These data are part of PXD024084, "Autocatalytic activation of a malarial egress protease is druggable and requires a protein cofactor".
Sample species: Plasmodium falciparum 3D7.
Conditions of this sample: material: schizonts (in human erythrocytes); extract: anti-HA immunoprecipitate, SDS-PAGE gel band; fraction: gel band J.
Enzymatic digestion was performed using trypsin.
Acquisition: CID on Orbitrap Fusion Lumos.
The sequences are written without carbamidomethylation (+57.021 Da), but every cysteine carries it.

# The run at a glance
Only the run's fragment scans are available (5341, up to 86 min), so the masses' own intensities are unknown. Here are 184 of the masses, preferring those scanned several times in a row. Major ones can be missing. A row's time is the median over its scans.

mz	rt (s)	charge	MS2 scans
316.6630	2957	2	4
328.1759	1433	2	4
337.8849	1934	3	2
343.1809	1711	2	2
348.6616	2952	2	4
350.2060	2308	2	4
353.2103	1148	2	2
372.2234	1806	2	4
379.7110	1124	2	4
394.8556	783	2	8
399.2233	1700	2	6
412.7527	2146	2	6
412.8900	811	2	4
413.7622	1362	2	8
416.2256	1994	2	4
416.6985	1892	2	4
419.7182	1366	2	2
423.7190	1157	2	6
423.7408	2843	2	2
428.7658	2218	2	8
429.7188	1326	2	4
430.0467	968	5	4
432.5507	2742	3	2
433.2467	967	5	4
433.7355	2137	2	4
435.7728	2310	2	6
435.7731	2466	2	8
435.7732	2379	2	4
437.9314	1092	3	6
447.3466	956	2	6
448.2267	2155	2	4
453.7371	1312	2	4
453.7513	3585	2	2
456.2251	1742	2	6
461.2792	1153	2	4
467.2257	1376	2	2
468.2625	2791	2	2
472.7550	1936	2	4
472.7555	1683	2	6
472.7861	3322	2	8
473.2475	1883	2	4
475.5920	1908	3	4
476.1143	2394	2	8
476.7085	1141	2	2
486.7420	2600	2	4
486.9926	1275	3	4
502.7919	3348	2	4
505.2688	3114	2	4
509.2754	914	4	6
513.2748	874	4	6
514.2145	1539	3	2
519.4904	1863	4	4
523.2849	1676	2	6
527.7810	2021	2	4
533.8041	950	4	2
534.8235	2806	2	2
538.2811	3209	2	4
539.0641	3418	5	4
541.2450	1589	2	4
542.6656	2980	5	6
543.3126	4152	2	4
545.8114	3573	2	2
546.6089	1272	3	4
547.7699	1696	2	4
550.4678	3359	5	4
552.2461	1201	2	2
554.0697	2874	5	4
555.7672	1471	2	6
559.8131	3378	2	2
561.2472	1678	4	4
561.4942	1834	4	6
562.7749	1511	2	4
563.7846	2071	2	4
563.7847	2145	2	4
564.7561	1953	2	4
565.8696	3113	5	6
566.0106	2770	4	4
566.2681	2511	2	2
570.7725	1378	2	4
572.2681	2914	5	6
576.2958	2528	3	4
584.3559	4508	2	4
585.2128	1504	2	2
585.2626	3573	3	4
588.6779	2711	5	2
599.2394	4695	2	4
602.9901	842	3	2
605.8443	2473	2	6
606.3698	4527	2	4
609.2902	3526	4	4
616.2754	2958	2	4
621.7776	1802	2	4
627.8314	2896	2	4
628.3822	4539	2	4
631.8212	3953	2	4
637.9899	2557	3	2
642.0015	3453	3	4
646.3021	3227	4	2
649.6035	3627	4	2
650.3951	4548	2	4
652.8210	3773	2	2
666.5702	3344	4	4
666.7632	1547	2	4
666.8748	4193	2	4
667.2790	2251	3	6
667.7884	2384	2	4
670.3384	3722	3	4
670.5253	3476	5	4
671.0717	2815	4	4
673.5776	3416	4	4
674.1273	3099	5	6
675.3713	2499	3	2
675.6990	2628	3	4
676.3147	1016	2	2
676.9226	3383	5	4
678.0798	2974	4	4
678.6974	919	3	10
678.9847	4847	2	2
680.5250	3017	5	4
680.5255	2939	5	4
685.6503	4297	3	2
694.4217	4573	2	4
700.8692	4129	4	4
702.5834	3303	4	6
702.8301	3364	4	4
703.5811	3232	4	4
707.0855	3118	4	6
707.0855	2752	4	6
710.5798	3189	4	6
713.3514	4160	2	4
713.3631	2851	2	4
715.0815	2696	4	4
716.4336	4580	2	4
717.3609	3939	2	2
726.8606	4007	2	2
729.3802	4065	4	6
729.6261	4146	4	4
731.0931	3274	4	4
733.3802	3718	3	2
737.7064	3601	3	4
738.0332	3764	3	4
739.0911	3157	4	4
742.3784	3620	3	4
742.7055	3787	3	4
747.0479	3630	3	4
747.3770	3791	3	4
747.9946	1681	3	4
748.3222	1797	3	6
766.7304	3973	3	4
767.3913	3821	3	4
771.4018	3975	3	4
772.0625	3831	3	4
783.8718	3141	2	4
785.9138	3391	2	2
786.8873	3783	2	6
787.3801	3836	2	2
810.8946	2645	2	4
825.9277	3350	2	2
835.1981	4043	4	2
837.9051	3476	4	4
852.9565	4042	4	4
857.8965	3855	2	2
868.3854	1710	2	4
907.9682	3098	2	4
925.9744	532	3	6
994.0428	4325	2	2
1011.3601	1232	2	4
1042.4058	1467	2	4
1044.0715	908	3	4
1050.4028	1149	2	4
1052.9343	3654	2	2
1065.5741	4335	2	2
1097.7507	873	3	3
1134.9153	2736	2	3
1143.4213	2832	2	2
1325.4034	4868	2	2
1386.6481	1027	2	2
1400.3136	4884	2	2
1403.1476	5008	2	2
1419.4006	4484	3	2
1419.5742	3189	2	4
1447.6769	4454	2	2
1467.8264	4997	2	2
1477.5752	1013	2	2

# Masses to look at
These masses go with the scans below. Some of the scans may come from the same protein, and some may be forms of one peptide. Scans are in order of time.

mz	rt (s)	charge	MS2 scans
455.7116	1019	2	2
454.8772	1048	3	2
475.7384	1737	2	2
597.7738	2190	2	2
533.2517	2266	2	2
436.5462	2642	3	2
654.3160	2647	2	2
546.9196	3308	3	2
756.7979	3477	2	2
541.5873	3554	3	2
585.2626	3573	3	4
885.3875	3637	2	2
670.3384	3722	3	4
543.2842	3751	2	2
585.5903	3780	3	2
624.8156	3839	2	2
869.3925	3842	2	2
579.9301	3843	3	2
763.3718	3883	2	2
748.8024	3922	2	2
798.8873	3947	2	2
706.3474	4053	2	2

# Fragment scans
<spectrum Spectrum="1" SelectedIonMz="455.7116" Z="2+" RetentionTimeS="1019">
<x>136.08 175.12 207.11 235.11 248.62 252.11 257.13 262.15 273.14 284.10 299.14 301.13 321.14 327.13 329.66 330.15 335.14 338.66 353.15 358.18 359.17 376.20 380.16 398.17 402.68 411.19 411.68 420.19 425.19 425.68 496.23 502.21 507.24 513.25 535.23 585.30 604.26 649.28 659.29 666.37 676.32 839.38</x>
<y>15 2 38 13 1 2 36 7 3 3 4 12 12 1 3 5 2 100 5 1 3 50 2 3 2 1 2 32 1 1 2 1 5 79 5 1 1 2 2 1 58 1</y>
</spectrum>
Possible sequences:
- AYYHNSR (0.99)
Source protein: Merozoite surface protein MSA180 (PF3D7_1014100, Q8IJQ4)
Peak annotations:
m/z 338.66: y5++
m/z 513.25: y4
m/z 676.32: y5
m/z 376.20: y3
m/z 207.11: a2
m/z 257.13: y4++
m/z 420.19: y6++
m/z 136.08: Imm-Y
m/z 235.11: b2
m/z 301.13: internal YH
m/z 262.15: y2
m/z 535.23: b4
m/z 330.15: y5-NH3++
m/z 507.24: a4
m/z 299.14: internal YY-CO
m/z 359.17: y3-NH3
m/z 329.66: y5-H2O++
m/z 273.14: internal YH-CO
m/z 398.17: b3
m/z 380.16: b3-H2O
m/z 649.28: b5
m/z 175.12: y1
m/z 411.68: y6-NH3++
m/z 496.23: y4-NH3
m/z 659.29: y5-NH3
m/z 252.11: internal HN
m/z 839.38: y6
m/z 327.13: internal YY
m/z 358.18: y3-H2O
m/z 248.62: y4-NH3++
m/z 502.21: internal YHNS
m/z 411.19: y6-H2O++

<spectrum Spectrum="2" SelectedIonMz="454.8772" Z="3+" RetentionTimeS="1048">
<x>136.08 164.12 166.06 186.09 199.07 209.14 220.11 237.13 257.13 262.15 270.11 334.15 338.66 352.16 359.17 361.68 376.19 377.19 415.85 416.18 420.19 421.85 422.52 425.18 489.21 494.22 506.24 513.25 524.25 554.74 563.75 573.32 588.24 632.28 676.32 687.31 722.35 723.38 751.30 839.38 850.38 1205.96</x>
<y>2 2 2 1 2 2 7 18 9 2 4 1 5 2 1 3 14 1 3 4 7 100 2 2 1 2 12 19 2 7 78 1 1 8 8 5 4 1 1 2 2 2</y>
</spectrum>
Against scan 1, the neutral mass is about 452.20 Da heavier. Shared peaks include that scan's y2, y3, y4, y4++, y5, y5++, y6 and y6++. Moved by the same mass: scan 1's b2 to 687.31 (b6 here), b3 to 850.38 (b7 here).
Possible sequences:
- VHDTAYYHNSR (0.99)
Source protein: Merozoite surface protein MSA180 (PF3D7_1014100, Q8IJQ4)
Peak annotations:
m/z 421.85: y10+++
m/z 563.75: y9++
m/z 513.25: y4
m/z 237.13: b2
m/z 376.19: y3
m/z 506.24: y8++
m/z 257.13: y4++
m/z 632.28: y10++
m/z 676.32: y5
m/z 420.19: y6++
m/z 554.74: y9-H2O++
m/z 687.31: b6
m/z 338.66: y5++
m/z 839.38: y6
m/z 524.25: b5
m/z 209.14: a2
m/z 262.15: y2
m/z 850.38: b7
m/z 494.22: b8++
m/z 425.18: internal HDTA
m/z 352.16: b3
m/z 136.08: Imm-Y
m/z 359.17: y3-NH3
m/z 334.15: b3-H2O

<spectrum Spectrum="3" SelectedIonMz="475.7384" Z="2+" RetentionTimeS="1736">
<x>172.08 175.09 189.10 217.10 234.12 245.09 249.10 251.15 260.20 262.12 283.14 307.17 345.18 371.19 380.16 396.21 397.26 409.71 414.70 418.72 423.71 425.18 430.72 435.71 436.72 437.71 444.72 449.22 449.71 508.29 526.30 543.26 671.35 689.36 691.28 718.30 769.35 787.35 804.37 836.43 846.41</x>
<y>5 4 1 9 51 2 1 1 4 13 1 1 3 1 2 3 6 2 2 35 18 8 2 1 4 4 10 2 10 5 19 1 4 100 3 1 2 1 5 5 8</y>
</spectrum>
Possible sequences:
- NFYEHLK (0.99)
Source protein: Merozoite surface protein MSA180 (PF3D7_1014100, Q8IJQ4)
Peak annotations:
m/z 689.36: y5
m/z 234.12: a2
m/z 418.72: y6++
m/z 526.30: y4
m/z 262.12: b2
m/z 425.18: b3
m/z 397.26: y3
m/z 508.29: y4-H2O
m/z 804.37: b6
m/z 836.43: y6
m/z 260.20: y2
m/z 671.35: y5-H2O
m/z 691.28: b5
m/z 345.18: y5++
m/z 245.09: b2-NH3
m/z 409.71: y6-H2O++
m/z 251.15: internal HL
m/z 787.35: b6-NH3

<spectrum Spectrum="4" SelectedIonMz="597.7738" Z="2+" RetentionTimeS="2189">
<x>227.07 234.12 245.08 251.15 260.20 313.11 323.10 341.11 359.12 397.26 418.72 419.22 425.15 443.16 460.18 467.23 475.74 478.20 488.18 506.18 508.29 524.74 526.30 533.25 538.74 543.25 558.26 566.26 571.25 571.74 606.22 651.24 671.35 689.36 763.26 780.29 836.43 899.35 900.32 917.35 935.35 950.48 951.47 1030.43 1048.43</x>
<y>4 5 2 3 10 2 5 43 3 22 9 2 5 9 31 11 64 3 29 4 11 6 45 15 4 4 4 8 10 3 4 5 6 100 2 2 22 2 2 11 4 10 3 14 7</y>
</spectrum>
Relative to scan 3, this peptide measures about 244.07 Da heavier. Recurring here: scan 3's y2, y3, y4, y5, y6 and y6++. Shifted by that mass: that scan's b5 to 935.35 (b7 here), b6 to 1048.43 (b8 here).
Possible sequences:
- EDNFYEHLK (0.99)
Source protein: Merozoite surface protein MSA180 (PF3D7_1014100, Q8IJQ4)
Peak annotations:
m/z 689.36: y5
m/z 475.74: y7++
m/z 526.30: y4
m/z 341.11: b3-H2O
m/z 488.18: b4-H2O
m/z 836.43: y6
m/z 397.26: y3
m/z 533.25: y8++
m/z 1030.43: b8-H2O
m/z 917.35: b7-H2O
m/z 508.29: y4-H2O
m/z 467.23: y7-NH3++
m/z 950.48: y7
m/z 260.20: y2
m/z 418.72: y6++
m/z 1048.43: b8
m/z 671.35: y5-H2O
m/z 524.74: y8-NH3++
m/z 651.24: b5-H2O
m/z 227.07: b2-H2O
m/z 935.35: b7
m/z 251.15: internal HL
m/z 359.12: b3
m/z 245.08: b2

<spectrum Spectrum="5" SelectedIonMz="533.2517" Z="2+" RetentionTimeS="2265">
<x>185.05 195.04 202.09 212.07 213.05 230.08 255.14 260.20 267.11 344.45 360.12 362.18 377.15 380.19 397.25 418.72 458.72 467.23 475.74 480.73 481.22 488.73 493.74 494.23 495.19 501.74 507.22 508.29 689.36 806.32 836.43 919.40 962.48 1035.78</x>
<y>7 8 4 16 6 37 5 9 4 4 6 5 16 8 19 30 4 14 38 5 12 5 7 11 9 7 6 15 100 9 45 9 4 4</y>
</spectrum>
Relative to scan 3, the neutral mass is about 115.03 Da heavier. Shared peaks include that scan's y2, y3, y5, y6 and y6++. Shifted by that mass: that scan's b2 to 377.15 (b3 here), b5 to 806.32 (b6 here), b6 to 919.40 (b7 here).
Possible sequences:
- DNFYEHLK (0.99)
Source protein: Merozoite surface protein MSA180 (PF3D7_1014100, Q8IJQ4)
Peak annotations:
m/z 689.36: y5
m/z 836.43: y6
m/z 475.74: y7++
m/z 230.08: b2
m/z 418.72: y6++
m/z 397.25: y3
m/z 377.15: b3
m/z 212.07: b2-H2O
m/z 508.29: y4-H2O
m/z 467.23: y7-NH3++
m/z 260.20: y2
m/z 919.40: b7
m/z 806.32: b6
m/z 213.05: b2-NH3
m/z 360.12: b3-NH3
m/z 202.09: a2

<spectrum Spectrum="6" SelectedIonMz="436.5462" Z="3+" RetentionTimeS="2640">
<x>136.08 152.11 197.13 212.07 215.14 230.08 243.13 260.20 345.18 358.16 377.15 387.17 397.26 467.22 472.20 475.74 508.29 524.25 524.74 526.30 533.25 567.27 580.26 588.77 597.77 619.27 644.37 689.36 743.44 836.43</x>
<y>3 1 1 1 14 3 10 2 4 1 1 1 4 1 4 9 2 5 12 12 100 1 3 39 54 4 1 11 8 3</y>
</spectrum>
Relative to scan 4, this peptide measures about 113.08 Da heavier. The peaks in common include that scan's y2, y3, y4, y5, y6, y7++ and y8++. Moved by the same mass: scan 4's b2 to 358.16 (b3 here), b3 to 472.20 (b4 here).
Possible sequences:
- LEDNFYEHLK (0.99)
Source protein: Merozoite surface protein MSA180 (PF3D7_1014100, Q8IJQ4)
Peak annotations:
m/z 533.25: y8++
m/z 597.77: y9++
m/z 588.77: y9-H2O++
m/z 215.14: a2
m/z 524.74: y8-NH3++
m/z 526.30: y4
m/z 689.36: y5
m/z 243.13: b2
m/z 475.74: y7++
m/z 524.25: y8-H2O++
m/z 619.27: b5
m/z 345.18: y5++
m/z 472.20: b4
m/z 397.26: y3
m/z 136.08: Imm-Y
m/z 836.43: y6
m/z 230.08: internal DN
m/z 260.20: y2
m/z 508.29: y4-H2O
m/z 358.16: b3
m/z 467.22: y7-NH3++

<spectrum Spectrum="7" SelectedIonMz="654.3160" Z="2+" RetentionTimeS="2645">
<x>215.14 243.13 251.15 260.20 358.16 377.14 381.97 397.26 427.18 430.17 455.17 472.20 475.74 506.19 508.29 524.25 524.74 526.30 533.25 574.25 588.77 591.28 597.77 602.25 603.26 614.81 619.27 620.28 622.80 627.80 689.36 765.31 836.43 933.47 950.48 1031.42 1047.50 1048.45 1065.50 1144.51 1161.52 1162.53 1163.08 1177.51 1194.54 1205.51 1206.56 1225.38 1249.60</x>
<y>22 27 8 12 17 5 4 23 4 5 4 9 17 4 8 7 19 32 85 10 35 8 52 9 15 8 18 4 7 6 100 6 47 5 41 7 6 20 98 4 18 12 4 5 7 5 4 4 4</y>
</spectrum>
Same neutral mass as scan 6, in a different charge state and at about the same time. Recurring here: that scan's y2, y3, y4, y5, y6, y7++, y8++ and y9++.
Possible sequences:
- LEDNFYEHLK (0.99)
Source protein: Merozoite surface protein MSA180 (PF3D7_1014100, Q8IJQ4)
Peak annotations:
m/z 689.36: y5
m/z 1065.50: y8
m/z 533.25: y8++
m/z 597.77: y9++
m/z 836.43: y6
m/z 950.48: y7
m/z 588.77: y9-H2O++
m/z 526.30: y4
m/z 243.13: b2
m/z 397.26: y3
m/z 215.14: a2
m/z 1048.45: b8
m/z 524.74: y8-NH3++
m/z 619.27: b5
m/z 1161.52: b9
m/z 475.74: y7++
m/z 358.16: b3
m/z 260.20: y2
m/z 602.25: b5-NH3
m/z 472.20: b4
m/z 591.28: a5
m/z 251.15: internal HL
m/z 508.29: y4-H2O
m/z 1194.54: y9
m/z 524.25: y8-H2O++
m/z 1031.42: b8-NH3
m/z 765.31: b6-NH3
m/z 1047.50: y8-H2O
m/z 377.14: internal DNF
m/z 1177.51: y9-NH3

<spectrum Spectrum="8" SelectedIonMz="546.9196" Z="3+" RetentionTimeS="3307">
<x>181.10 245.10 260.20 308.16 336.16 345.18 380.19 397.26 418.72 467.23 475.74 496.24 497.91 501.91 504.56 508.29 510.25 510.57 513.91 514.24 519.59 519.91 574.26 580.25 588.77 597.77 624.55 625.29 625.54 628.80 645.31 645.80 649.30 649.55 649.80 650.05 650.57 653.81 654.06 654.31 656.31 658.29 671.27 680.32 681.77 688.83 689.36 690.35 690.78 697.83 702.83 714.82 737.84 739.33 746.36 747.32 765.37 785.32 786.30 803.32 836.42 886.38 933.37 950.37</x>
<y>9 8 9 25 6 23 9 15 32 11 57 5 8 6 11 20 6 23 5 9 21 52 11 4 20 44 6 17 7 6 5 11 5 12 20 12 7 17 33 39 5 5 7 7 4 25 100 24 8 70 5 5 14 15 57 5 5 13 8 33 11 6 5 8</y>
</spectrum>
Compared with scan 7, the neutral mass is about 331.12 Da heavier. Shared peaks include that scan's y2, y3, y5, y6, y7++ and y9++. Moved by the same mass: scan 7's b2 to 574.26 (b5 here), b4 to 803.32 (b7 here).
Possible sequences:
- M(ox)PSLEDNFYEHLK (0.99)
Source protein: Merozoite surface protein MSA180 (PF3D7_1014100, Q8IJQ4)
Peak annotations:
m/z 689.36: y5
m/z 697.83: y11++
m/z 746.36: y12++
m/z 475.74: y7++
m/z 597.77: y9++
m/z 654.31: y10++
m/z 803.32: b7
m/z 418.72: y6++
m/z 688.83: y11-H2O++
m/z 345.18: y5++
m/z 588.77: y9-H2O++
m/z 508.29: y4-H2O
m/z 397.26: y3
m/z 739.33: b7-CH4SO
m/z 737.84: y12-NH3++
m/z 785.32: b7-H2O
m/z 836.42: y6
m/z 574.26: b5
m/z 645.80: y10-NH3++
m/z 467.23: y7-NH3++
m/z 260.20: y2
m/z 380.19: internal EHL
m/z 181.10: b2-CH4SO
m/z 497.91: y12+++
m/z 245.10: b2
m/z 786.30: b7-NH3
m/z 671.27: b6-H2O
m/z 933.37: b8-NH3
m/z 645.31: y10-H2O++
m/z 681.77: b11-NH3++

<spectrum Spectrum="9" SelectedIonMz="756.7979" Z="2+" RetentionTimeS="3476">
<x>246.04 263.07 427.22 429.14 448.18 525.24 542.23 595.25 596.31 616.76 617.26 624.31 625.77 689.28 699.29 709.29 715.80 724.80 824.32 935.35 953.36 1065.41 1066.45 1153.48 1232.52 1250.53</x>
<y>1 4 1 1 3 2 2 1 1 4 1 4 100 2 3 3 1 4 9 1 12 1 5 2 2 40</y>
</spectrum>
Possible sequences:
- DM(ox)PSLEDNFYEH (0.99)
Source protein: Merozoite surface protein MSA180 (PF3D7_1014100, Q8IJQ4)
Peak annotations:
m/z 625.77: y10++
m/z 1250.53: y10
m/z 953.36: y7
m/z 824.32: y6
m/z 1066.45: y8
m/z 616.76: y10-H2O++
m/z 724.80: precursor-CH4SO++
m/z 263.07: b2
m/z 709.29: y5
m/z 699.29: y11++
m/z 448.18: y3
m/z 689.28: b6
m/z 1153.48: y9
m/z 1232.52: y10-H2O
m/z 427.22: internal PSLE
m/z 617.26: y10-NH3++
m/z 1065.41: b9
m/z 595.25: y4
m/z 429.14: b4-H2O
m/z 935.35: y7-H2O

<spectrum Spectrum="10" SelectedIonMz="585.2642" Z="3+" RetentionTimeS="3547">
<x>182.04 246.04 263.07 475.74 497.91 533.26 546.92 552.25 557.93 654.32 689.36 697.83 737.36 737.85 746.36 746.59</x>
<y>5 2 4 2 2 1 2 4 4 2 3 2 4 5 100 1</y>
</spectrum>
Compared with scan 8, this peptide measures about 115.03 Da heavier. The peaks in common include scan 8's y5, y7++, y10++, y11++, y12++ and y12+++.
Possible sequences:
- DM(ox)PSLEDNFYEHLK (0.90)
Source protein: Merozoite surface protein MSA180 (PF3D7_1014100, Q8IJQ4)
Peak annotations:
m/z 746.36: y12++
m/z 737.85: y12-NH3++
m/z 263.07: b2
m/z 737.36: y12-H2O++
m/z 689.36: y5
m/z 546.92: y13+++
m/z 654.32: y10++
m/z 697.83: y11++
m/z 497.91: y12+++
m/z 475.74: y7++
m/z 533.26: y8++

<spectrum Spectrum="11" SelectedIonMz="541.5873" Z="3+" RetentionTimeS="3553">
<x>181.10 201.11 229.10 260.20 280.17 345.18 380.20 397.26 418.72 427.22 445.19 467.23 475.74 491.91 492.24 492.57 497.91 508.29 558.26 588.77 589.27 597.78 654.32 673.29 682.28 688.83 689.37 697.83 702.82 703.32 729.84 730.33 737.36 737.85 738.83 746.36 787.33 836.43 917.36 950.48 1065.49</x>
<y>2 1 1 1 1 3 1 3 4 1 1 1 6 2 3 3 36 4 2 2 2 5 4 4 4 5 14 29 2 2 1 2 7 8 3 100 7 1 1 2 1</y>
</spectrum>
Compared with scan 8, the neutral mass is about 16.00 Da lighter. Shared peaks include scan 8's y6, y6++, y7++, y9++, y10++, y11++, y12++ and y12+++. Moved by the same mass: that scan's b2 to 229.10, b5 to 558.26, b7 to 787.33.
Possible sequences:
- MPSLEDNFYEHLK (0.99)
Source protein: Merozoite surface protein MSA180 (PF3D7_1014100, Q8IJQ4)
Peak annotations:
m/z 746.36: y12++
m/z 497.91: y12+++
m/z 697.83: y11++
m/z 689.37: y5
m/z 737.85: y12-NH3++
m/z 737.36: y12-H2O++
m/z 787.33: b7
m/z 475.74: y7++
m/z 688.83: y11-H2O++
m/z 597.78: y9++
m/z 682.28: b11++
m/z 673.29: b6
m/z 418.72: y6++
m/z 654.32: y10++
m/z 508.29: y4-H2O
m/z 345.18: y5++
m/z 397.26: y3
m/z 738.83: b12++
m/z 589.27: y9-NH3++
m/z 558.26: b5
m/z 588.77: y9-H2O++
m/z 445.19: internal SLED
m/z 467.23: y7-NH3++
m/z 836.43: y6
m/z 229.10: b2
m/z 260.20: y2
m/z 201.11: a2
m/z 917.36: b8-NH3
m/z 1065.49: y8
m/z 380.20: internal EHL
m/z 427.22: internal PSLE

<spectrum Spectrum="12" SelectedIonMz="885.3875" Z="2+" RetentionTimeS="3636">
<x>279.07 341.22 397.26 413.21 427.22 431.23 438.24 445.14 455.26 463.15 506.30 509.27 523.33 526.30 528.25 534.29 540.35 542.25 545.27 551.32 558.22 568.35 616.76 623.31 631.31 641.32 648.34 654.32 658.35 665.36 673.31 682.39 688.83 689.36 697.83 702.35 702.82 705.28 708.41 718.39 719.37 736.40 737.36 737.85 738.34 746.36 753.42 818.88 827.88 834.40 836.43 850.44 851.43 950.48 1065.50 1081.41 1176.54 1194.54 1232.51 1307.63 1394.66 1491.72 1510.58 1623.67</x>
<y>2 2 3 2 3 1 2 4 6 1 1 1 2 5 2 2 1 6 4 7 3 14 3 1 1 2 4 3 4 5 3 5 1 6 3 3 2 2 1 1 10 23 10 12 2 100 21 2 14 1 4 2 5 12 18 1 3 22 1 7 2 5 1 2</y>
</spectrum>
Against scan 10, the neutral mass is about 15.99 Da heavier. Recurring here: that scan's y5, y10++, y11++ and y12++. Shifted by that mass: scan 10's b2 to 279.07.
Possible sequences:
- DM(diox)PSLEDNFYEHLK (0.90)
Source protein: Merozoite surface protein MSA180 (PF3D7_1014100, Q8IJQ4)
Peak annotations:
m/z 746.36: y12++
m/z 1194.54: y9
m/z 1065.50: y8
m/z 827.88: y13++
m/z 950.48: y7
m/z 737.85: y12-NH3++
m/z 737.36: y12-H2O++
m/z 1307.63: y10
m/z 689.36: y5
m/z 542.25: internal PSLED
m/z 526.30: y4
m/z 1491.72: y12
m/z 836.43: y6
m/z 445.14: b4-H2O
m/z 654.32: y10++
m/z 1176.54: y9-H2O
m/z 558.22: b5-H2O
m/z 397.26: y3
m/z 697.83: y11++
m/z 427.22: internal PSLE
m/z 279.07: b2
m/z 1394.66: y11
m/z 818.88: y13-H2O++
m/z 1623.67: b13
m/z 705.28: b6
m/z 1510.58: b12
m/z 688.83: y11-H2O++
m/z 1081.41: b9
m/z 463.15: b4
m/z 509.27: y4-NH3

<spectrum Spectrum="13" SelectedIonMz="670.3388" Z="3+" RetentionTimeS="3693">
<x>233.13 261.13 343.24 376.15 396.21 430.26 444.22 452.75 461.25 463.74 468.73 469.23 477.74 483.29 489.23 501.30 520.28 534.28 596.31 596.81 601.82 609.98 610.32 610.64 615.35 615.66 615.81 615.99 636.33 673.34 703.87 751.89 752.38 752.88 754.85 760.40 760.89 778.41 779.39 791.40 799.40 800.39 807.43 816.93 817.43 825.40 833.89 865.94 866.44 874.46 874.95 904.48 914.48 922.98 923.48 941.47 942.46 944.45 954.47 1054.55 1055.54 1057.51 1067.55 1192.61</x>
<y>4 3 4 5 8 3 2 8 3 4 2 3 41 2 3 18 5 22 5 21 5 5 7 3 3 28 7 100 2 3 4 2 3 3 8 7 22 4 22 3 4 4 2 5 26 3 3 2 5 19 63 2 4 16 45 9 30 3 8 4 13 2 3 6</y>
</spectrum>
Possible sequences:
- YPDINTIHIYYN(deam)ASPVK (0.90)
Source protein: Merozoite surface protein MSA180 (PF3D7_1014100, Q8IJQ4)
Peak annotations:
m/z 615.99: y16+++
m/z 874.95: y15++
m/z 923.48: y16++
m/z 477.74: b8++
m/z 942.46: y8
m/z 817.43: y14++
m/z 760.89: y13++
m/z 779.39: y7
m/z 534.28: b9++
m/z 596.81: y10++
m/z 501.30: y5
m/z 1055.54: y9
m/z 954.47: b8
m/z 754.85: b12++
m/z 615.81: b10++
m/z 1192.61: y10
m/z 866.44: y15-NH3++
m/z 376.15: b3
m/z 703.87: y12++
m/z 800.39: b7-NH3
m/z 799.40: b7-H2O
m/z 343.24: y3
m/z 914.48: y16-H2O++
m/z 233.13: a2
m/z 489.23: b4
m/z 430.26: y4
m/z 261.13: b2
m/z 752.88: y13-NH3++ iso1
m/z 1067.55: b9
m/z 833.89: b14++
m/z 469.23: b8-NH3++
m/z 752.38: y13-NH3++
m/z 468.73: b8-H2O++
m/z 865.94: y15-H2O++
m/z 751.89: y13-H2O++
m/z 483.29: y5-H2O

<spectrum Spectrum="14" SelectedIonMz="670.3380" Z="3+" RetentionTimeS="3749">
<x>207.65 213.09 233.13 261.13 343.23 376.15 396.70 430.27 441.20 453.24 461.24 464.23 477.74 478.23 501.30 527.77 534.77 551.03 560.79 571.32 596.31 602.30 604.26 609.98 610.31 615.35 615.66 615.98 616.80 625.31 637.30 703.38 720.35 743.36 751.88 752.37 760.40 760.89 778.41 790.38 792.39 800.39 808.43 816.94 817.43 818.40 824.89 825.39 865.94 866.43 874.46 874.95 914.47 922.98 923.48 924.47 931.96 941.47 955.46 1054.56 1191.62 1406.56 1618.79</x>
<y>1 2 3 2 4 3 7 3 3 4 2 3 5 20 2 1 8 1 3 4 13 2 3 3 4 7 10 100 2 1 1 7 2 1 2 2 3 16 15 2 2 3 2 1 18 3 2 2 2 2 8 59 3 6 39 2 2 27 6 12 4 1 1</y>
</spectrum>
The same precursor as scan 13. A modification may sit on another residue here, which would move the fragments between the two sites. Shared peaks include scan 13's y3, y4, y5, y13++, y14++, y15++, y16++ and y16+++.
Possible sequences:
- YPDIN(deam)TIHIYYNASPVK (0.99)
Source protein: Merozoite surface protein MSA180 (PF3D7_1014100, Q8IJQ4)
Peak annotations:
m/z 615.98: y16+++
m/z 874.95: y15++
m/z 923.48: y16++
m/z 941.47: y8
m/z 478.23: b8++
m/z 817.43: y14++
m/z 760.89: y13++
m/z 778.41: y7
m/z 596.31: y10++
m/z 1054.56: y9
m/z 534.77: b9++
m/z 615.35: y6
m/z 703.38: y12++
m/z 955.46: b8
m/z 1191.62: y10
m/z 343.23: y3
m/z 604.26: b5
m/z 914.47: y16-H2O++
m/z 818.40: b7
m/z 430.27: y4
m/z 760.40: y7-H2O
m/z 233.13: a2
m/z 376.15: b3
m/z 800.39: b7-H2O
m/z 866.43: y15-NH3++
m/z 808.43: y14-H2O++
m/z 865.94: y15-H2O++
m/z 825.39: b14-H2O++ iso1
m/z 790.38: b13++
m/z 752.37: y13-NH3++
m/z 824.89: b14-H2O++
m/z 751.88: y13-H2O++
m/z 931.96: b16++
m/z 501.30: y5
m/z 261.13: b2

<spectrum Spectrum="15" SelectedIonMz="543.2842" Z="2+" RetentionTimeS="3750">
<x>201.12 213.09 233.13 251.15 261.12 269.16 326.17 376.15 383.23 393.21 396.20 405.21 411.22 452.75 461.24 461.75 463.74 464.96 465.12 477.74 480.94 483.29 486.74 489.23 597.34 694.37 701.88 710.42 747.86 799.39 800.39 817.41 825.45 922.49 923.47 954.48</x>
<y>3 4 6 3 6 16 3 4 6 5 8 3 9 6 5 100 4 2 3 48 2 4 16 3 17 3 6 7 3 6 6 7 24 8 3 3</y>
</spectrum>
Relative to scan 14, this peptide measures about 923.44 Da lighter. The peaks in common include scan 14's b2 and b3. Moved by the same mass, divided by the ion's charge: scan 14's y16++ to 461.75 (y8++ here).
Possible sequences:
- YPDINTIHI (0.99)
Source protein: Merozoite surface protein MSA180 (PF3D7_1014100, Q8IJQ4)
Peak annotations:
m/z 461.75: y8++
m/z 477.74: b8++
m/z 825.45: y7
m/z 597.34: y5
m/z 269.16: y2
m/z 922.49: y8
m/z 710.42: y6
m/z 817.41: b7
m/z 261.12: b2
m/z 800.39: b7-NH3
m/z 233.13: a2
m/z 452.75: y8-H2O++
m/z 799.39: b7-H2O
m/z 461.24: a4
m/z 213.09: internal PD
m/z 376.15: b3
m/z 483.29: y4
m/z 489.23: b4
m/z 326.17: internal PDI
m/z 251.15: y2-H2O

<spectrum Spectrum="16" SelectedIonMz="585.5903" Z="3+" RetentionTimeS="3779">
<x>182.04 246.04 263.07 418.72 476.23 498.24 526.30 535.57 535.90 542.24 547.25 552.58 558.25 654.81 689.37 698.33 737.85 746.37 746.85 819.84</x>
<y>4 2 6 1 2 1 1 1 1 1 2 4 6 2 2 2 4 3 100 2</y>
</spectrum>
Relative to scan 10, the neutral mass is about 0.98 Da heavier. The peaks in common include scan 10's b2 and y5. Shifted by that mass, divided by the ion's charge: that scan's y7++ to 476.23, y10++ to 654.81, y11++ to 698.33, y12++ to 746.85, y12+++ to 498.24.
Possible sequences:
- DM(ox)PSLEDN(deam)FYEHLK (0.98)
Source protein: Merozoite surface protein MSA180 (PF3D7_1014100, Q8IJQ4)
Peak annotations:
m/z 746.85: y12++
m/z 263.07: b2
m/z 737.85: y12-H2O++
m/z 654.81: y10++
m/z 698.33: y11++
m/z 547.25: y13+++
m/z 689.37: y5
m/z 476.23: y7++
m/z 498.24: y12+++
m/z 418.72: y6++
m/z 526.30: y4

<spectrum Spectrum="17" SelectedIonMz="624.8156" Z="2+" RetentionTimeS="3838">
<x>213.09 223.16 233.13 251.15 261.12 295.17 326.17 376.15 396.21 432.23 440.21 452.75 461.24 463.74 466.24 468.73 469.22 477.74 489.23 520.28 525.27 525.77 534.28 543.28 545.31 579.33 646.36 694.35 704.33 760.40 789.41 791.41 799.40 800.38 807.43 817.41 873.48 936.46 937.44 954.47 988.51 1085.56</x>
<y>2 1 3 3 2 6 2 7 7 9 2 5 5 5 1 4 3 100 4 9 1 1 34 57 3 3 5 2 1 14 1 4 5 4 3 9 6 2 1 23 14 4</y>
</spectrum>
Relative to scan 15, the neutral mass is about 163.06 Da heavier. Shared peaks include scan 15's b2, b3, b4, b7 and b8++. Moved by the same mass: that scan's y2 to 432.23 (y3 here), y4 to 646.36 (y5 here), y5 to 760.40 (y6 here), y6 to 873.48 (y7 here), y7 to 988.51 (y8 here).
Possible sequences:
- YPDINTIHIY (0.99)
Source protein: Merozoite surface protein MSA180 (PF3D7_1014100, Q8IJQ4)
Peak annotations:
m/z 477.74: b8++
m/z 543.28: y9++
m/z 534.28: b9++
m/z 954.47: b8
m/z 988.51: y8
m/z 760.40: y6
m/z 432.23: y3
m/z 817.41: b7
m/z 376.15: b3
m/z 873.48: y7
m/z 295.17: y2
m/z 461.24: a4
m/z 799.40: b7-H2O
m/z 646.36: y5
m/z 800.38: b7-NH3
m/z 468.73: b8-H2O++
m/z 1085.56: y9
m/z 489.23: b4
m/z 469.22: b8-NH3++
m/z 251.15: internal IH
m/z 233.13: a2
m/z 545.31: y4
m/z 326.17: internal PDI
m/z 261.12: b2
m/z 213.09: internal PD
m/z 440.21: internal PDIN
m/z 936.46: b8-H2O
m/z 525.77: b9-NH3++
m/z 937.44: b8-NH3
m/z 223.16: internal IH-CO
m/z 704.33: b6
m/z 466.24: internal NTIH
m/z 525.27: b9-H2O++
m/z 789.41: a7

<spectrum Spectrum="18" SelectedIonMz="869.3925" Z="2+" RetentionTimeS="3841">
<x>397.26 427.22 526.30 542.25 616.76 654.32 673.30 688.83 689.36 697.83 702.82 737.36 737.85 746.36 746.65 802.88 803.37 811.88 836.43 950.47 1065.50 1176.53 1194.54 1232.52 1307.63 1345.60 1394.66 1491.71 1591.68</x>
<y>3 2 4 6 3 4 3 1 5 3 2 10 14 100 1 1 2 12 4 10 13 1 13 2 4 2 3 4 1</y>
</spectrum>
Against scan 10, this peptide measures about 16.00 Da lighter. The peaks in common include scan 10's y5, y10++, y11++ and y12++.
Possible sequences:
- DMPSLEDNFYEHLK (0.99)
Source protein: Merozoite surface protein MSA180 (PF3D7_1014100, Q8IJQ4)
Peak annotations:
m/z 746.36: y12++
m/z 737.85: y12-NH3++
m/z 1065.50: y8
m/z 1194.54: y9
m/z 811.88: y13++
m/z 950.47: y7
m/z 737.36: y12-H2O++
m/z 542.25: internal PSLED
m/z 689.36: y5
m/z 654.32: y10++
m/z 1491.71: y12
m/z 1307.63: y10
m/z 526.30: y4
m/z 836.43: y6
m/z 697.83: y11++
m/z 1394.66: y11
m/z 397.26: y3
m/z 427.22: internal PSLE
m/z 803.37: y13-NH3++
m/z 802.88: y13-H2O++
m/z 688.83: y11-H2O++
m/z 1591.68: b13
m/z 1176.53: y9-H2O

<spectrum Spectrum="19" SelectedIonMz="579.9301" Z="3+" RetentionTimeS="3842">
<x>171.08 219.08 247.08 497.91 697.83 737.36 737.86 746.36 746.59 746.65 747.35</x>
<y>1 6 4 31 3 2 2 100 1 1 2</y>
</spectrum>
Relative to scan 10, this peptide measures about 16.00 Da lighter. Shared peaks include scan 10's y11++, y12++ and y12+++. Moved by the same mass: scan 10's b2 to 247.08.
Possible sequences:
- DMPSLEDNFYEHLK (0.60)
Source protein: Merozoite surface protein MSA180 (PF3D7_1014100, Q8IJQ4), if the peptide is right
Peak annotations:
m/z 746.36: y12++
m/z 497.91: y12+++
m/z 219.08: a2
m/z 247.08: b2
m/z 697.83: y11++
m/z 737.86: y12-NH3++
m/z 737.36: y12-H2O++

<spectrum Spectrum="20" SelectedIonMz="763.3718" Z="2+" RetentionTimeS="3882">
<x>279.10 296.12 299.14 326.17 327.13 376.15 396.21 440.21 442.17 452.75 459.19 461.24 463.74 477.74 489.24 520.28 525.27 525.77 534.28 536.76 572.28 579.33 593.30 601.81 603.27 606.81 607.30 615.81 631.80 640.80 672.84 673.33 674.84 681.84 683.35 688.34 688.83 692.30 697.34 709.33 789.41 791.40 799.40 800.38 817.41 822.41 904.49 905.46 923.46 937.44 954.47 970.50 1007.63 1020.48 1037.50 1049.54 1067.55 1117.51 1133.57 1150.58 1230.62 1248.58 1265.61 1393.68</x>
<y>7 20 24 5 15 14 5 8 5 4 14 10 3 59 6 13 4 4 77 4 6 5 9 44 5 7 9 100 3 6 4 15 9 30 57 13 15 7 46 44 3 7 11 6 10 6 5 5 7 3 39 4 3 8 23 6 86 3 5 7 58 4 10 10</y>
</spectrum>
Compared with scan 17, the neutral mass is about 277.11 Da heavier. Shared peaks include that scan's b3, b4, b7, b8, b8++ and b9++. Shifted by that mass: that scan's y2 to 572.28 (y4 here), y3 to 709.33 (y5 here), y4 to 822.41 (y6 here), y5 to 923.46 (y7 here), y6 to 1037.50 (y8 here).
Possible sequences:
- YPDINTIHIYYN (0.99)
Source protein: Merozoite surface protein MSA180 (PF3D7_1014100, Q8IJQ4)
Peak annotations:
m/z 615.81: b10++
m/z 1067.55: b9
m/z 534.28: b9++
m/z 477.74: b8++
m/z 1230.62: b10
m/z 697.34: b11++
m/z 709.33: y5
m/z 954.47: b8
m/z 681.84: y11++
m/z 299.14: internal YY-CO
m/z 1037.50: y8
m/z 296.12: y2
m/z 688.83: b11-NH3++
m/z 673.33: y11-NH3++
m/z 327.13: internal YY
m/z 459.19: y3
m/z 376.15: b3
m/z 688.34: b11-H2O++
m/z 799.40: b7-H2O
m/z 817.41: b7
m/z 461.24: a4
m/z 1393.68: b11
m/z 1265.61: y10
m/z 607.30: b10-NH3++
m/z 1020.48: y8-NH3
m/z 440.21: internal PDIN
m/z 606.81: b10-H2O++
m/z 1150.58: y9
m/z 692.30: y5-NH3
m/z 923.46: y7
m/z 279.10: y2-NH3
m/z 1049.54: b9-H2O
m/z 822.41: y6
m/z 572.28: y4
m/z 800.38: b7-NH3
m/z 489.24: b4
m/z 1133.57: y9-NH3
m/z 326.17: internal PDI
m/z 603.27: b5
m/z 905.46: y7-H2O
m/z 442.17: y3-NH3
m/z 525.77: b9-NH3++
m/z 672.84: y11-H2O++
m/z 525.27: b9-H2O++
m/z 789.41: a7
m/z 937.44: b8-NH3

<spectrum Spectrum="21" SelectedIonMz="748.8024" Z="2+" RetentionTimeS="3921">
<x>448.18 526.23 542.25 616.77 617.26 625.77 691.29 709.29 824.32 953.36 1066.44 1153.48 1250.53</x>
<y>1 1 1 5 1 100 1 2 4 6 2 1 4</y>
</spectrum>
Relative to scan 9, this peptide measures about 15.99 Da lighter. Recurring here: scan 9's y3, y5, y6, y7, y8, y9, y10 and y10++. Moved by the same mass, divided by the ion's charge: that scan's y11++ to 691.29.
Possible sequences:
- DMPSLEDNFYEH (0.99)
Source protein: Merozoite surface protein MSA180 (PF3D7_1014100, Q8IJQ4)
Peak annotations:
m/z 625.77: y10++
m/z 953.36: y7
m/z 616.77: y10-H2O++
m/z 1250.53: y10
m/z 824.32: y6
m/z 709.29: y5
m/z 1066.44: y8
m/z 691.29: y11++
m/z 526.23: b5-H2O
m/z 448.18: y3
m/z 542.25: internal PSLED
m/z 617.26: y10-NH3++
m/z 1153.48: y9

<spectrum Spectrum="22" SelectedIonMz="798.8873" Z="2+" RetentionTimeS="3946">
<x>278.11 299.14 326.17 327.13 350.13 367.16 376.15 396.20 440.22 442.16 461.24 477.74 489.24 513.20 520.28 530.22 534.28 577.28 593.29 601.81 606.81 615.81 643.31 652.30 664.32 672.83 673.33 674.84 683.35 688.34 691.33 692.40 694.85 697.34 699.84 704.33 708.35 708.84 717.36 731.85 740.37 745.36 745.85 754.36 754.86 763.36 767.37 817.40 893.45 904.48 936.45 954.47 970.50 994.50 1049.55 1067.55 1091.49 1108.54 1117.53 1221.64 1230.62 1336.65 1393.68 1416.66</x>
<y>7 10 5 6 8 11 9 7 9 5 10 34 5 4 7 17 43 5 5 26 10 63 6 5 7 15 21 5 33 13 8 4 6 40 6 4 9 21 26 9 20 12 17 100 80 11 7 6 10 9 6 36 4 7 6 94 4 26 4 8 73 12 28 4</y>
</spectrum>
Against scan 20, the neutral mass is about 71.03 Da heavier. Recurring here: scan 20's b8, b8++, b9, b9++, b10, b10++, b11 and b11++. Shifted by that mass: scan 20's y2 to 367.16 (y3 here), y3 to 530.22 (y4 here), y4 to 643.31 (y5 here), y6 to 893.45 (y7 here), y7 to 994.50 (y8 here).
Possible sequences:
- YPDINTIHIYYNA (0.99)
Source protein: Merozoite surface protein MSA180 (PF3D7_1014100, Q8IJQ4)
Peak annotations:
m/z 754.36: b12++
m/z 1067.55: b9
m/z 1230.62: b10
m/z 615.81: b10++
m/z 534.28: b9++
m/z 697.34: b11++
m/z 954.47: b8
m/z 477.74: b8++
m/z 1393.68: b11
m/z 1108.54: y9
m/z 717.36: y12++
m/z 708.84: y12-NH3++
m/z 745.85: b12-NH3++
m/z 530.22: y4
m/z 688.34: b11-H2O++
m/z 1336.65: y11
m/z 745.36: b12-H2O++
m/z 367.16: y3
m/z 606.81: b10-H2O++
m/z 299.14: internal YY-CO
m/z 893.45: y7
m/z 461.24: a4
m/z 440.22: internal IYY
m/z 376.15: b3
m/z 708.35: y12-H2O++
m/z 1221.64: y10
m/z 350.13: y3-NH3
m/z 994.50: y8
m/z 278.11: internal YN
m/z 327.13: internal YY
m/z 936.45: b8-H2O
m/z 643.31: y5
m/z 1049.55: b9-H2O
m/z 817.40: b7
m/z 577.28: internal HIYY
m/z 489.24: b4
m/z 326.17: internal PDI
m/z 704.33: b6
m/z 513.20: y4-NH3

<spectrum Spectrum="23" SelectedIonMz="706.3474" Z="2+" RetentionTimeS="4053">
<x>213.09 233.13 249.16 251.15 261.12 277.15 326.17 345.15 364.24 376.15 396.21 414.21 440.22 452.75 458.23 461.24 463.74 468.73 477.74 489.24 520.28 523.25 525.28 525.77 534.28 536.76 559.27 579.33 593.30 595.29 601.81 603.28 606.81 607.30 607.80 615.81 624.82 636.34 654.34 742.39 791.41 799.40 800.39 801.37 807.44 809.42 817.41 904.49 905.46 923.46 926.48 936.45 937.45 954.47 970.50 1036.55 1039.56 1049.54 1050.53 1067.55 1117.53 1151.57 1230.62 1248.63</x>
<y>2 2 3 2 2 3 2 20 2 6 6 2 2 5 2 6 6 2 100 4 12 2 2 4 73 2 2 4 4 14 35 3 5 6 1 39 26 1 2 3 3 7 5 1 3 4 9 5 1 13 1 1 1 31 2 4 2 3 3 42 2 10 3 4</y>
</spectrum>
Against scan 20, this peptide measures about 114.05 Da lighter. The peaks in common include that scan's b5, b7, b8, b8++, b9, b9++, b10 and b10++. Shifted by that mass: that scan's y3 to 345.15 (y2 here), y4 to 458.23 (y3 here), y5 to 595.29 (y4 here), y7 to 809.42 (y6 here), y8 to 923.46 (y7 here).
Possible sequences:
- YPDINTIHIYY (0.99)
Source protein: Merozoite surface protein MSA180 (PF3D7_1014100, Q8IJQ4)
Peak annotations:
m/z 477.74: b8++
m/z 534.28: b9++
m/z 1067.55: b9
m/z 615.81: b10++
m/z 954.47: b8
m/z 624.82: y10++
m/z 345.15: y2
m/z 595.29: y4
m/z 923.46: y7
m/z 1151.57: y9
m/z 817.41: b7
m/z 799.40: b7-H2O
m/z 376.15: b3
m/z 461.24: a4
m/z 607.30: b10-NH3++
m/z 396.21: y6-H2O++
m/z 800.39: b7-NH3
m/z 606.81: b10-H2O++
m/z 809.42: y6
m/z 1248.63: y10
m/z 1036.55: y8
m/z 489.24: b4
m/z 525.77: b9-NH3++
m/z 791.41: y6-H2O
m/z 1230.62: b10
m/z 277.15: internal IY
m/z 603.28: b5
m/z 249.16: internal IY-CO
m/z 1050.53: b9-NH3
m/z 1049.54: b9-H2O
m/z 525.28: b9-H2O++
m/z 251.15: internal IH
m/z 468.73: b8-H2O++
m/z 440.22: y3-H2O
m/z 213.09: internal PD
m/z 364.24: internal IHI
m/z 414.21: internal HIY
m/z 458.23: y3
m/z 261.12: b2
m/z 326.17: internal PDI
m/z 233.13: a2
m/z 1039.56: a9
m/z 905.46: y7-H2O
m/z 937.45: b8-NH3

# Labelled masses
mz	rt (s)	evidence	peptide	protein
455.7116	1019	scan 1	AYYHNSR	Merozoite surface protein MSA180 (Q8IJQ4)
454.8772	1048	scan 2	VHDTAYYHNSR	Merozoite surface protein MSA180 (Q8IJQ4)
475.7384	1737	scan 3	NFYEHLK	Merozoite surface protein MSA180 (Q8IJQ4)
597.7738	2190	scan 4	EDNFYEHLK	Merozoite surface protein MSA180 (Q8IJQ4)
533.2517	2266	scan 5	DNFYEHLK	Merozoite surface protein MSA180 (Q8IJQ4)
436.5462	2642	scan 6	LEDNFYEHLK	Merozoite surface protein MSA180 (Q8IJQ4)
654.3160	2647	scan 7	LEDNFYEHLK	Merozoite surface protein MSA180 (Q8IJQ4)
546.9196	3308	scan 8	M(ox)PSLEDNFYEHLK	Merozoite surface protein MSA180 (Q8IJQ4)
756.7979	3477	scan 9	DM(ox)PSLEDNFYEH	Merozoite surface protein MSA180 (Q8IJQ4)
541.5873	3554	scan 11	MPSLEDNFYEHLK	Merozoite surface protein MSA180 (Q8IJQ4)
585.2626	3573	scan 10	DM(ox)PSLEDNFYEHLK	Merozoite surface protein MSA180 (Q8IJQ4)
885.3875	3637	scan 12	DM(diox)PSLEDNFYEHLK	Merozoite surface protein MSA180 (Q8IJQ4)
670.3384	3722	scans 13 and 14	YPDIN(deam)TIHIYYNASPVK	Merozoite surface protein MSA180 (Q8IJQ4)
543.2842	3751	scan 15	YPDINTIHI	Merozoite surface protein MSA180 (Q8IJQ4)
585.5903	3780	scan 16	DM(ox)PSLEDN(deam)FYEHLK	Merozoite surface protein MSA180 (Q8IJQ4)
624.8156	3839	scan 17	YPDINTIHIY	Merozoite surface protein MSA180 (Q8IJQ4)
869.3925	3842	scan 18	DMPSLEDNFYEHLK	Merozoite surface protein MSA180 (Q8IJQ4)
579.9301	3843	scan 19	DMPSLEDNFYEHLK (uncertain)	Merozoite surface protein MSA180 (Q8IJQ4), if the peptide is right
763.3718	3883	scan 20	YPDINTIHIYYN	Merozoite surface protein MSA180 (Q8IJQ4)
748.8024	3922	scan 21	DMPSLEDNFYEH	Merozoite surface protein MSA180 (Q8IJQ4)
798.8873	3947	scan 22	YPDINTIHIYYNA	Merozoite surface protein MSA180 (Q8IJQ4)
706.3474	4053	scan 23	YPDINTIHIYY	Merozoite surface protein MSA180 (Q8IJQ4)

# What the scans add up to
- Scans 1, 2, 3, 4, 5, 6, 7, 8, 9, 10, 11, 12, 13, 14, 15, 16, 17, 18, 20, 21, 22 and 23: 15 peptides of Merozoite surface protein MSA180 (PF3D7_1014100, Q8IJQ4). These scans cover residues 710-720 and 726-756 of its 1455 residues. Scan 19 may belong here too.